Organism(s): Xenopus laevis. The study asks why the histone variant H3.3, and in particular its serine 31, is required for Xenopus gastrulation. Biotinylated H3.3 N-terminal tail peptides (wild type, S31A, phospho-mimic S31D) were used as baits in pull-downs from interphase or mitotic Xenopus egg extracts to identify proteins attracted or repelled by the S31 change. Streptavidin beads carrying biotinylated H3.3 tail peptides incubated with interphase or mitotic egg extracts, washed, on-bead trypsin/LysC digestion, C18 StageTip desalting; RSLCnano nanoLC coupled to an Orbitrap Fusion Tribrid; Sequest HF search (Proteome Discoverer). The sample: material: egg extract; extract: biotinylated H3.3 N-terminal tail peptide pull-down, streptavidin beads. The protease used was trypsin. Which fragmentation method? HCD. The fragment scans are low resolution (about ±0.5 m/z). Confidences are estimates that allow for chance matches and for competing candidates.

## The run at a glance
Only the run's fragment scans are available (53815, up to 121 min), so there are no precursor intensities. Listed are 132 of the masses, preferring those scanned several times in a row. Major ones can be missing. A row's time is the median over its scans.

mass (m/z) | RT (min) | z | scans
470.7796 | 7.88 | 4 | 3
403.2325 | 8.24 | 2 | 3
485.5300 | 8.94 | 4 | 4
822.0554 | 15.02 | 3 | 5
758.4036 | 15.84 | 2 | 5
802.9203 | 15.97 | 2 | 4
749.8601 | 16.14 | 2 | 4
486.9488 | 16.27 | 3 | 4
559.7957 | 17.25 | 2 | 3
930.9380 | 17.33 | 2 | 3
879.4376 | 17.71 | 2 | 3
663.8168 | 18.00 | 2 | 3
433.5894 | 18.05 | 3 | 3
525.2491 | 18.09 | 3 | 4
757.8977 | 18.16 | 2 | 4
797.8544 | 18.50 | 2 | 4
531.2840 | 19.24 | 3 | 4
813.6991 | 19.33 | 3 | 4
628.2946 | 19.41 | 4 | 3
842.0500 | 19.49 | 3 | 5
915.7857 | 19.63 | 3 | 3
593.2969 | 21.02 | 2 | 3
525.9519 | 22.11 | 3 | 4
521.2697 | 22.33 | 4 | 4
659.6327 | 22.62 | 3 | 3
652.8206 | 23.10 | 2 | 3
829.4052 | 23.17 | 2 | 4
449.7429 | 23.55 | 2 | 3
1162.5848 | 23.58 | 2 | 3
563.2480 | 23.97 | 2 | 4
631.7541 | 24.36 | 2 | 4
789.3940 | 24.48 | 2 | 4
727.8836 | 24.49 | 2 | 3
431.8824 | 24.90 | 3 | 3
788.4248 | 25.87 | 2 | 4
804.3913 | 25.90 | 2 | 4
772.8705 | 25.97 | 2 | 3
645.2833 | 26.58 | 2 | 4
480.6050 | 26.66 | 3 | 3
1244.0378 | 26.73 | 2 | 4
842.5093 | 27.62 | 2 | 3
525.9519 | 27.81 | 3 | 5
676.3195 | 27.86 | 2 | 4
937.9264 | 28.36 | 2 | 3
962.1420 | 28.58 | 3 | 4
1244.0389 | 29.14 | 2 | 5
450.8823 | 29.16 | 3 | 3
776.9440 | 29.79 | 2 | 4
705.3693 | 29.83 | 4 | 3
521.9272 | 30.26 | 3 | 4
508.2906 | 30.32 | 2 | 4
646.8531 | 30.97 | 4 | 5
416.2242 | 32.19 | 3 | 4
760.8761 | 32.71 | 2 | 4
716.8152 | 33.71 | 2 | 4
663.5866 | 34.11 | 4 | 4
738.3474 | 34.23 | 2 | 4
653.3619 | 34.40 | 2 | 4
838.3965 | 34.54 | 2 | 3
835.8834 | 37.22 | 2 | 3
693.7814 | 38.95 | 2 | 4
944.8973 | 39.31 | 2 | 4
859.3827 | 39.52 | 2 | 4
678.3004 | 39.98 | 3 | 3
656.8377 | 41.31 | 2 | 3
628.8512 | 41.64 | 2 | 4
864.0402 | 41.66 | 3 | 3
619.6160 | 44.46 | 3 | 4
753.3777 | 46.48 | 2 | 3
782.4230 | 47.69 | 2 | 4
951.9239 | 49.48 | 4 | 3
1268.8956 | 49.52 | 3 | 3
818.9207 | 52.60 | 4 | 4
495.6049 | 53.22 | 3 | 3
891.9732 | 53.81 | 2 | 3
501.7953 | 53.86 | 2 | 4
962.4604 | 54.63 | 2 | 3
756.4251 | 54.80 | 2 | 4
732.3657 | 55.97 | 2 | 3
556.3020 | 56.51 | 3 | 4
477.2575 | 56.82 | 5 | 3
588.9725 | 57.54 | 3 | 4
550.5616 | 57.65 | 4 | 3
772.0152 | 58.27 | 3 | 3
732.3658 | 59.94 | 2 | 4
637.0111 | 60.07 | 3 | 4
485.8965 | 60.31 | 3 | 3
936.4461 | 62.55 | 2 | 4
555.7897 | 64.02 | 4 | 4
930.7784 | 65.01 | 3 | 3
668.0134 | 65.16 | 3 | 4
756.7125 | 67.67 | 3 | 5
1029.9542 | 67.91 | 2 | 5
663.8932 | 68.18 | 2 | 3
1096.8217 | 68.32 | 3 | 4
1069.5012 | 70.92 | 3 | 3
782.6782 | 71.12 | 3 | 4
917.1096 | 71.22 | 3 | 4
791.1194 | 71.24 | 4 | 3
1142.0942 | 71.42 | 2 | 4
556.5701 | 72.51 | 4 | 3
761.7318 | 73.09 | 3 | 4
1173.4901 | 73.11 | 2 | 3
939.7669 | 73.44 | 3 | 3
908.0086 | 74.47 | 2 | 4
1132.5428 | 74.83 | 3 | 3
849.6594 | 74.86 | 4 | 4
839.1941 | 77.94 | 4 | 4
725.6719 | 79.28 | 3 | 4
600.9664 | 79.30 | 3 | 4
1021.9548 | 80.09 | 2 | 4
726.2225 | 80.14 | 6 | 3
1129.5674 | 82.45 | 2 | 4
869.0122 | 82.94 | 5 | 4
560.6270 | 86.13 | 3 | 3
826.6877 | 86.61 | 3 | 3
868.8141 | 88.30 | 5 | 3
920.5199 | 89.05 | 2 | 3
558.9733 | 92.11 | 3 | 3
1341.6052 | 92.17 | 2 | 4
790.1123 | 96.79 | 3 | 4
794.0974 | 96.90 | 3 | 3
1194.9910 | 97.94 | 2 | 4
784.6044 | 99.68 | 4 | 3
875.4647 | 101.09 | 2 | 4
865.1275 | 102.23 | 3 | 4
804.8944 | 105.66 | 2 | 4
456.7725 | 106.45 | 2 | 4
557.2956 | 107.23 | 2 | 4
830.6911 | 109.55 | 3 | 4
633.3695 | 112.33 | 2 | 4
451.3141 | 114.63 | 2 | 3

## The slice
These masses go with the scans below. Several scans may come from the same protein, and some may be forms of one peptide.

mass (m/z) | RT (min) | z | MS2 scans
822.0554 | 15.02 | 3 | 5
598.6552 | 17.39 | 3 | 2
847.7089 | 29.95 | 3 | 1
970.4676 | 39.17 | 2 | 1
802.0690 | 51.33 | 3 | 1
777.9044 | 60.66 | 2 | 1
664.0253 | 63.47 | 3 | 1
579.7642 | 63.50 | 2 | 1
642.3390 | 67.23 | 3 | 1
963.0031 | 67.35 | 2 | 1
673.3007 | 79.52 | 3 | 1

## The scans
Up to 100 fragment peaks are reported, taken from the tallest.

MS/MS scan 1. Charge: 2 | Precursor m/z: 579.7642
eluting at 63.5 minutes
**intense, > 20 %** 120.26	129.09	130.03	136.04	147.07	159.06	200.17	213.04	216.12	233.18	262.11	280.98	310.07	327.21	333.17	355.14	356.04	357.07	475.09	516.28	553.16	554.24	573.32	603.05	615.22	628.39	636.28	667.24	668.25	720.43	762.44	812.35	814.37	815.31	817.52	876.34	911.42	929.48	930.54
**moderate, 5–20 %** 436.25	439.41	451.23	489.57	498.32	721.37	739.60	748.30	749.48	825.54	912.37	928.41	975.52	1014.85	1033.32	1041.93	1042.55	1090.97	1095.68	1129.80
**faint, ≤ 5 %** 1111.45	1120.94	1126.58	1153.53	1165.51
Fragment matches: 147.07: y1 +K | 333.17: y2 +W | 553.16: y4 +GY | 667.24: y5 +N | 814.37: y6 +F | 928.41: y7 +N | 129.09: y1-H2O | 213.04: b2-H2O | 327.21: b3-H2O | 475.09: b4-NH3 | 136.04: Imm-Y | 159.06: Imm-W
Peptide call: [Acetyl]-STNFNGYWK (firm, 99%)

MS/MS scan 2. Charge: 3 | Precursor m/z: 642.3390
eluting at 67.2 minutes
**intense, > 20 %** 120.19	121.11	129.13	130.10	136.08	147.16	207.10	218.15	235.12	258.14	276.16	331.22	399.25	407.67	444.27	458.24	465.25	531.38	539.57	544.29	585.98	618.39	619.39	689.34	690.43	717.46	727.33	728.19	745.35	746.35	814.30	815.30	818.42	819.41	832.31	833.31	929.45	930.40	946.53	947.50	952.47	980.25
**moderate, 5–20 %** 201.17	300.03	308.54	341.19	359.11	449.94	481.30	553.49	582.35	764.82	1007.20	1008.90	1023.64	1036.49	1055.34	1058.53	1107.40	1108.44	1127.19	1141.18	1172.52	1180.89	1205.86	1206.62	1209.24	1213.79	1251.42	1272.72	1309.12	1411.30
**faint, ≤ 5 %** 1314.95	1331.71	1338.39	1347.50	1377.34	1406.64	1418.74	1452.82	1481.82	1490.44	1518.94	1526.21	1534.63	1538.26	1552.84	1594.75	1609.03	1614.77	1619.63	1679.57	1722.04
Fragment matches: 147.16: y1 +K | 218.15: y2 +A | 331.22: y3 +L | 444.27: y4 +L | 531.38: y5 +S | 618.39: y6 +S | 689.34: y7 +A | 818.42: y8 +E | 946.53: y9 +Q | 458.24: b4 | 745.35: b7 +SVT | 832.31: b8 +S | 1107.40: b10 +FQ | 1481.82: b14 | 1594.75: b15 +L | 129.13: y1-H2O | 727.33: b7-H2O | 814.30: b8-H2O | 481.30: b9-H2O++ | 120.19: Imm-F | 619.39: y6 M+1 | 690.43: y7 M+1 | 833.31: b8 M+1 | 947.50: y9 M+1
Peptide call: DVRSSVTSFQEASSLLAK (firm, 99%)

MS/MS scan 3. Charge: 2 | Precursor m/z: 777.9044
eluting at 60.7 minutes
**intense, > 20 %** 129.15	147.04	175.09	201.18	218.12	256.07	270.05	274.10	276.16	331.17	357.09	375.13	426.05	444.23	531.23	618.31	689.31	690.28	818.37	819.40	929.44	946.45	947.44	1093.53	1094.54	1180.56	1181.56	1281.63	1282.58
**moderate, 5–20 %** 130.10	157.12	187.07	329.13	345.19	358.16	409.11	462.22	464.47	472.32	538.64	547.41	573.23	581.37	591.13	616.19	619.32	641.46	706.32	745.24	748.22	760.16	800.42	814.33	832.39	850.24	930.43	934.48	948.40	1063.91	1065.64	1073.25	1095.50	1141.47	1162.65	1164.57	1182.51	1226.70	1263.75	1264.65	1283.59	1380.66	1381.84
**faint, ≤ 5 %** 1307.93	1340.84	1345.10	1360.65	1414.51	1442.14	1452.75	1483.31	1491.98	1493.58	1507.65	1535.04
Against scan 2, this peptide measures about 370.20 Da lighter. The peaks in common include scan 2's y2, y3, y4, y5, y6, y7, y8 and y9. Shifted by that mass: that scan's b7 to 375.13 (b4 here), b8 to 462.22 (b5 here).
Fragment matches: 218.12: y2 +AK | 331.17: y3 +L | 444.23: y4 +L | 531.23: y5 +S | 618.31: y6 +S | 689.31: y7 +A | 345.19: y7++ | 818.37: y8 +E | 946.45: y9 +Q | 1093.53: y10 +F | 547.41: y10++ | 1180.56: y11 +S | 1281.63: y12 +T | 641.46: y12++ | 175.09: b2 +SS | 274.10: b3 +V | 375.13: b4 +T | 462.22: b5 +S | 800.42: y8-H2O | 929.44: y9-NH3 | 1162.65: y11-H2O | 1263.75: y12-H2O | 256.07: b3-H2O | 357.09: b4-H2O | 591.13: b6-H2O | 147.04: y1 or a2 | 358.16: b4-H2O M+1 | 619.32: y6 M+1 | 690.28: y7 M+1 | 819.40: y8 M+1 | 930.43: y9-NH3 M+1 | 947.44: y9 M+1 | 1181.56: y11 M+1 | 1282.58: y12 M+1
Peptide call: SSVTSFQEASSLLAK (firm, 99%)

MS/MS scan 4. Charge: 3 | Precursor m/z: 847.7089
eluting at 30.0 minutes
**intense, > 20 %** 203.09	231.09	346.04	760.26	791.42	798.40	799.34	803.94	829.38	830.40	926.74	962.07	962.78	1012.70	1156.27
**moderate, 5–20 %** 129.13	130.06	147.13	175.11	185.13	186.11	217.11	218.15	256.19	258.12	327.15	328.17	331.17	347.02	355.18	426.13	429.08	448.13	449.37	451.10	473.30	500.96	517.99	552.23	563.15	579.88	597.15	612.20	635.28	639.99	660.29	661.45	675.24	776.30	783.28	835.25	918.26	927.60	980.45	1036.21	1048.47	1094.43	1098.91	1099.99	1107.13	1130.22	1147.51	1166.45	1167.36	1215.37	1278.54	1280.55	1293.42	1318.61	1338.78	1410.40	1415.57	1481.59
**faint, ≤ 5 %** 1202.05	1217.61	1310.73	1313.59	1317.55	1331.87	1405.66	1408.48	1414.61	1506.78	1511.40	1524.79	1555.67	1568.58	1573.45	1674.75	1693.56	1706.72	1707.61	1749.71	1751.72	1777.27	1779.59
Fragment matches: 147.13: y1 +K | 448.13: y4 +TEA | 563.15: y5 +D | 791.42: y7 +DI | 1094.43: y10 +DGM | 1293.42: y12 +KA | 1408.48: y13 +D | 926.74: y18++ | 962.07: y19++ +A | 1012.70: y20++ +T | 1048.47: y21++ +A | 1098.91: y22++ +T | 1156.27: y23++ +D | 231.09: b2 +TE | 346.04: b3 +D | 517.99: b5 +TA | 129.13: y1-H2O | 328.17: b3-H2O | 429.08: b4-H2O | 203.09: a2
Peptide call: TEDTATAPSTSADKADGMDIDTEAK (firm, 99%)

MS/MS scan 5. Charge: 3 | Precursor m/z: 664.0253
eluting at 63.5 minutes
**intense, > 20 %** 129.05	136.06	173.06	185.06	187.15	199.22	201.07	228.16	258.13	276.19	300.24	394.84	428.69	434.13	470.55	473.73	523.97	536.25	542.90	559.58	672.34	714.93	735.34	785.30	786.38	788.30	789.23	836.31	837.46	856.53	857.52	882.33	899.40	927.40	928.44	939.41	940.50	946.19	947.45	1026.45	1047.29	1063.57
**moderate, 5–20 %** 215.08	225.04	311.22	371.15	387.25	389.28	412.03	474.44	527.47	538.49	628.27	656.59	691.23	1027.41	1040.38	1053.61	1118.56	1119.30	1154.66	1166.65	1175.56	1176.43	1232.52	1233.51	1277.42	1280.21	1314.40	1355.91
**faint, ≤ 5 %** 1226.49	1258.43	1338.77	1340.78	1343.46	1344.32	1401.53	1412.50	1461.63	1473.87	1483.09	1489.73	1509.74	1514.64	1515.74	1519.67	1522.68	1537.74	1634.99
Fragment matches: 276.19: y2 +EK | 389.28: y3 +L | 536.25: y4 +F | 735.34: y6 +AQ | 836.31: y7 +T | 1063.57: y9 +VQ | 939.41: y17++ | 201.07: b2 +LS | 300.24: b5++ +REL | 785.30: b7 +GE | 428.69: b8++ +A | 927.40: b9 +A | 1026.45: b10 +V | 1154.66: b11 +Q | 129.05: y1-H2O | 371.15: y3-H2O | 173.06: a2 | 628.27: b12++ or a6 | 786.38: b7 M+1 | 837.46: y7 M+1 | 928.44: b9 M+1 | 1027.41: b10 M+1
Peptide call: LSRELGEAAVQTAQFLEK (firm, 99%)

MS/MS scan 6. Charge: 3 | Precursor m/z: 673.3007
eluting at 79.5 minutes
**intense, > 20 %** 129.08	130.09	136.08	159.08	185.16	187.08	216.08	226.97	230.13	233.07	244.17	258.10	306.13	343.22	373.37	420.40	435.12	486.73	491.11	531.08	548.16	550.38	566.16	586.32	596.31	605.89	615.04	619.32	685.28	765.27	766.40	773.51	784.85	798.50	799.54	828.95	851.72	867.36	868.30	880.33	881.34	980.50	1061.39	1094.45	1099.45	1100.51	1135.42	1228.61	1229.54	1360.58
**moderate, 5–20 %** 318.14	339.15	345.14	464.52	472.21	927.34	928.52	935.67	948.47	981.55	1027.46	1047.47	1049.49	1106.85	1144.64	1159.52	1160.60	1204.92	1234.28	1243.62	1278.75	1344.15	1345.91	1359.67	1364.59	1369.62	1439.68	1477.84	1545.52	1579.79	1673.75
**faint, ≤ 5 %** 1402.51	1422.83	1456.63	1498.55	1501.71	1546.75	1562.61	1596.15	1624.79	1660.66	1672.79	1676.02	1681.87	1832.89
Fragment matches: 306.13: y2 +MR | 435.12: y3 +E | 548.16: y4 +L | 685.28: y5 +H | 343.22: y5++ | 798.50: y6 +L | 927.34: y7 +E | 464.52: y7++ | 1099.45: y9 +GD | 550.38: y9++ | 1228.61: y10 +E | 615.04: y10++ | 1359.67: y11 +M | 1545.52: y12 +W | 773.51: y12++ | 1673.75: y13 +Q | 244.17: b2 +GW | 345.14: b3 +T | 605.89: y10-H2O++ | 216.08: a2 | 159.08: Imm-W
Peptide call: GWTQWMEGDELHLEMR (firm, 99%)

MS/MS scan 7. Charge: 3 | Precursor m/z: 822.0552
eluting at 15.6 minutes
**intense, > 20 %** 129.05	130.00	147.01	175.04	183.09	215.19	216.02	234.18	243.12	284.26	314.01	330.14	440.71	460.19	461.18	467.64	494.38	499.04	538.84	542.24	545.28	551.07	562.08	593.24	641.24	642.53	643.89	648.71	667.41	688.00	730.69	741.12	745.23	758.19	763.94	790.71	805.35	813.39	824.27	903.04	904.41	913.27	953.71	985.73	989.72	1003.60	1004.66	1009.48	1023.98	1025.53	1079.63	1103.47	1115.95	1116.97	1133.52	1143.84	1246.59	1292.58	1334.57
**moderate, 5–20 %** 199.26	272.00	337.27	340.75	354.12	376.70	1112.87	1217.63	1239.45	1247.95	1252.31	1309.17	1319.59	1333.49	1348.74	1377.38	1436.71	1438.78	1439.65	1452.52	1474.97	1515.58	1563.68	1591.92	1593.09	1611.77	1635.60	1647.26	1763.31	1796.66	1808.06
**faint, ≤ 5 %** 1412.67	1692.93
Fragment matches: 147.01: y1 +K | 234.18: y2 +S | 460.19: y4 +PE | 745.23: y7 +GEV | 1333.49: y12 | 667.41: y12++ | 551.07: y15+++ +VSM | 641.24: y17+++ +RD | 243.12: b2 +LE | 330.14: b3 +S | 913.27: b8 | 1246.59: b11 +SMD | 1591.92: b14 +ESE | 593.24: b16+++ +KG | 953.71: b17++ +E | 1115.95: b20++ +VPE | 129.05: y1-H2O | 542.24: y5-NH3 | 215.19: a2 | 1563.68: a14 | 545.28: y10++ or y15-H2O+++ | 1103.47: a10 or y20-NH3++
Peptide call: LESVNRDVSMDESEKGEVPESK (firm, 99%)

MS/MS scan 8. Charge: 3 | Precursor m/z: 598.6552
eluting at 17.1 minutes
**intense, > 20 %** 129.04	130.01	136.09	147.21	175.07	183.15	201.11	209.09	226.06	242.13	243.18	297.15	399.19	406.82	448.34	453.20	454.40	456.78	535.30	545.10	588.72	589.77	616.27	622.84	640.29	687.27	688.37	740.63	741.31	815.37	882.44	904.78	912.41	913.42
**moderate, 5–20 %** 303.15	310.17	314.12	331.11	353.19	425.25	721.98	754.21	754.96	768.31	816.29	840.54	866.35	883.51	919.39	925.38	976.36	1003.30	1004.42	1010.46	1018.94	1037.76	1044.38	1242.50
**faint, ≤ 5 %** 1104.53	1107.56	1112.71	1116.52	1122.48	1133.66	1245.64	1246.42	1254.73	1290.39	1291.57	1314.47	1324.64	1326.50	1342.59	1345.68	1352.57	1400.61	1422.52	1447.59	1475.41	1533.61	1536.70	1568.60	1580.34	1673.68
Fragment matches: 175.07: y1 +R | 303.15: y2 +Q | 209.09: y3++ +L | 545.10: y4 +E | 616.27: y5 +A | 687.27: y6 +A | 815.37: y7 +Q | 912.41: y8 +P | 456.78: y8++ | 1242.50: y11 +NTD | 840.54: y15++ | 243.18: b2 +NK | 453.20: b4 +PI | 882.44: b8 | 1107.56: b10 +PQ | 589.77: b11++ +A | 399.19: y3-NH3 | 1010.46: y9-NH3 | 1324.64: y12-NH3 | 226.06: b2-NH3 | 535.30: b5-NH3 | 425.25: a4 | 688.37: y6 M+1 | 816.29: y7 M+1 | 883.51: b8 M+1 | 913.42: y8 M+1
Peptide call: NKPIVNTDPQAAELQR (firm, 99%)

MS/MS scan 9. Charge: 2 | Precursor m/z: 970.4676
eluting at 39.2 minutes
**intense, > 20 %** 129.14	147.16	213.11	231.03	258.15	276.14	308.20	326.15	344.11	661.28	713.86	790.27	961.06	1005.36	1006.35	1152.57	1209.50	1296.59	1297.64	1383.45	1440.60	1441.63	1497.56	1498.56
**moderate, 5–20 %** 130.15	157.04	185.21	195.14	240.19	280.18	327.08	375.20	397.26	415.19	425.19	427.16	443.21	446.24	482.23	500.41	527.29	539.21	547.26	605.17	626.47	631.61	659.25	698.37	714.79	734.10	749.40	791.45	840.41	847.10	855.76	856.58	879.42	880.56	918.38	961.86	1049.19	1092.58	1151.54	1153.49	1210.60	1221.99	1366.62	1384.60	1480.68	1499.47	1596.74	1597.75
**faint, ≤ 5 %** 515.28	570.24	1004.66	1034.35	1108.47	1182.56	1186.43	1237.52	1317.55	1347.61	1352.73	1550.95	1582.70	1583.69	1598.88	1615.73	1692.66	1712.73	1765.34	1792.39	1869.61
Fragment matches: 147.16: y1 +K | 276.14: y2 +E | 375.20: y3 +V | 446.24: y4 +A | 547.26: y5 +T | 661.28: y6 +N | 790.27: y7 +E | 918.38: y8 +Q | 1005.36: y9 +S | 1152.57: y10 +F | 1209.50: y11 +G | 605.17: y11++ | 1296.59: y12 +S | 1383.45: y13 +S | 1440.60: y14 +G | 1497.56: y15 +G | 749.40: y15++ | 1596.74: y16 +V | 231.03: b2 +ET | 344.11: b3 +L | 443.21: b4 +V | 258.15: y2-H2O | 1366.62: y13-NH3 | 1480.68: y15-NH3 | 1692.66: y17-NH3 | 213.11: b2-H2O | 326.15: b3-H2O | 425.19: b4-H2O | 482.23: b5-H2O | 539.21: b6-H2O | 415.19: a4 | 791.45: y7 M+1 | 1006.35: y9 M+1 | 1153.49: y10 M+1 | 1210.60: y11 M+1 | 1297.64: y12 M+1 | 1384.60: y13 M+1 | 1441.63: y14 M+1 | 1498.56: y15 M+1 | 1597.75: y16 M+1
Peptide call: ETLVGGSSGFSQENTAVEK (firm, 99%)

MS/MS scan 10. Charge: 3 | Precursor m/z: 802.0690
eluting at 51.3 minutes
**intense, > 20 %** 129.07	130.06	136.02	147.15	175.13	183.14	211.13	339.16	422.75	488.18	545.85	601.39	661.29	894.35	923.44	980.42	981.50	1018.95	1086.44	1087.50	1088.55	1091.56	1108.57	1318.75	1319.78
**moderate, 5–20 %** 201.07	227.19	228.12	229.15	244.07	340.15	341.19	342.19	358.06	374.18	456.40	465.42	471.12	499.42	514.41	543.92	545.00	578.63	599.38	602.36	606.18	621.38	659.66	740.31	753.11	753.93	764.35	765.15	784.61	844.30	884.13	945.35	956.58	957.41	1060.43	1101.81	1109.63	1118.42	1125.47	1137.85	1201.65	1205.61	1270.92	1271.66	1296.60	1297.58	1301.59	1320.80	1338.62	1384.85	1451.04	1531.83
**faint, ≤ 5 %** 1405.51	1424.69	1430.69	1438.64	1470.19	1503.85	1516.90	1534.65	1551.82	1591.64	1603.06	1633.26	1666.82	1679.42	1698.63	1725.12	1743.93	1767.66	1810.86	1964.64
Fragment matches: 147.15: y1 +K | 374.18: y3 +NI | 488.18: y4 +N | 601.39: y5 +L | 764.35: y6 +Y | 1108.57: y9 +QSE | 1318.75: y11 +PI | 923.44: y15++ | 1101.81: y18++ +QND | 844.30: b7 | 422.75: b7++ | 957.41: b8 +L | 1086.44: b9 +E | 543.92: b9++ | 1296.60: b11 +PI | 1424.69: b12 +Q | 129.07: y1-H2O | 1091.56: y9-NH3 | 1301.59: y11-NH3 | 1430.69: y12-NH3 | 175.13: a2 | 980.42: y8 or y16++ | 136.02: Imm-Y | 1087.50: b9 M+1 | 1109.63: y9 M+1
Peptide call: MAQNDRQLEPIQSEYLNNIK (firm, 99%)

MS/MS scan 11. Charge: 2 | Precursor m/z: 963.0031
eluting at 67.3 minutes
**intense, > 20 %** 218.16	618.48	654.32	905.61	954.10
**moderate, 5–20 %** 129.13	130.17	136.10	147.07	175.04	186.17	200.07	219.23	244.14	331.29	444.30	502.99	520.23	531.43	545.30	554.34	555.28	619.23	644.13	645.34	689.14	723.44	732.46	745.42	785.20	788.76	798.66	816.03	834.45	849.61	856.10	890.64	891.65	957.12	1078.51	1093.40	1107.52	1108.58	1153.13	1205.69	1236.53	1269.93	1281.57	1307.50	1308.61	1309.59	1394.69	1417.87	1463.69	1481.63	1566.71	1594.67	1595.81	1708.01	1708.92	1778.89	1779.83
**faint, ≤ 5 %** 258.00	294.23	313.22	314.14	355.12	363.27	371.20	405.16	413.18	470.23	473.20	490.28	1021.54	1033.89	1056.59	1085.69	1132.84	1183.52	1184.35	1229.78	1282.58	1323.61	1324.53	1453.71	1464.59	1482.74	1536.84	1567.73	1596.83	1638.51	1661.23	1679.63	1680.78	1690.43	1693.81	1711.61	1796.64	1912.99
The same neutral mass as scan 2, at another charge and at about the same time. Recurring here: that scan's b14, b15, y1, y2, y3, y4, y5 and y6.
Fragment matches: 147.07: y1 +K | 218.16: y2 +A | 331.29: y3 +L | 444.30: y4 +L | 531.43: y5 +S | 618.48: y6 +S | 1093.40: y10 | 1281.57: y12 +TS | 856.10: y16++ | 905.61: y17++ +V | 371.20: b3 +DVR | 545.30: b5 +SS | 644.13: b6 +V | 745.42: b7 +T | 1107.52: b10 +SFQ | 554.34: b10++ | 1236.53: b11 +E | 1307.50: b12 +A | 654.32: b12++ | 1394.69: b13 +S | 1481.63: b14 +S | 1594.67: b15 +L | 1708.01: b16 +L | 1778.89: b17 +A | 129.13: y1-H2O | 200.07: y2-H2O | 313.22: y3-H2O | 314.14: y3-NH3 | 1536.84: y15-H2O | 1693.81: y16-NH3 | 1463.69: b14-H2O | 1453.71: a14 | 1566.71: a15 | 689.14: y7 or b13-H2O++ | 954.10: p-H2O++ | 1108.58: b10 M+1 | 1282.58: y12 M+1 | 1308.61: b12 M+1 | 1482.74: b14 M+1 | 1708.92: b16 M+1
Peptide call: DVRSSVTSFQEASSLLAK (firm, 99%)

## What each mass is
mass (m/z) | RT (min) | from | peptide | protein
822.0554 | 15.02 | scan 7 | LESVNRDVSMDESEKGEVPESK | Nuclear autoantigenic sperm protein (A0A974D3F5)
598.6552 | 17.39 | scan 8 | NKPIVNTDPQAAELQR | kif4
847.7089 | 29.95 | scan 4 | TEDTATAPSTSADKADGMDIDTEAK | Nuclear autoantigenic sperm protein (A0A974D3F5)
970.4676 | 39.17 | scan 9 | ETLVGGSSGFSQENTAVEK | Nuclear autoantigenic sperm protein (A0A974D3F5)
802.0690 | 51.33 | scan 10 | MAQNDRQLEPIQSEYLNNIK | kif4
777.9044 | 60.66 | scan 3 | SSVTSFQEASSLLAK | Nuclear autoantigenic sperm protein (A0A974D3F5)
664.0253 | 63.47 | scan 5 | LSRELGEAAVQTAQFLEK | kif4
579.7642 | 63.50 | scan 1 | [Acetyl]-STNFNGYWK | Cytosolic fatty-acid binding proteins domain-containing protein (A0A974CYF3)
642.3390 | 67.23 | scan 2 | DVRSSVTSFQEASSLLAK | Nuclear autoantigenic sperm protein (A0A974D3F5)
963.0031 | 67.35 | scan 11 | DVRSSVTSFQEASSLLAK | Nuclear autoantigenic sperm protein (A0A974D3F5)
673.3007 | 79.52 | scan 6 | GWTQWMEGDELHLEMR | Cytosolic fatty-acid binding proteins domain-containing protein (A0A974CYF3)

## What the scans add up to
- Scans 1 and 6: 2 peptides of Cytosolic fatty-acid binding proteins domain-containing protein (XELAEV_18027898mg, A0A974CYF3). These scans cover residues 32-40 and 136-151 of its 166 residues.
- Scans 2, 3, 4, 7, 9 and 11: 5 peptides of Nuclear autoantigenic sperm protein (XELAEV_18023070mg, A0A974D3F5). These scans cover residues 15-39, 53-70, 200-221 and 495-513 of its 591 residues.
- Scans 5, 8 and 10: 3 peptides of Chromosome-associated kinesin KIF4 (kif4, Q91784). These scans cover residues 339-354, 403-420 and 546-565 of its 1226 residues.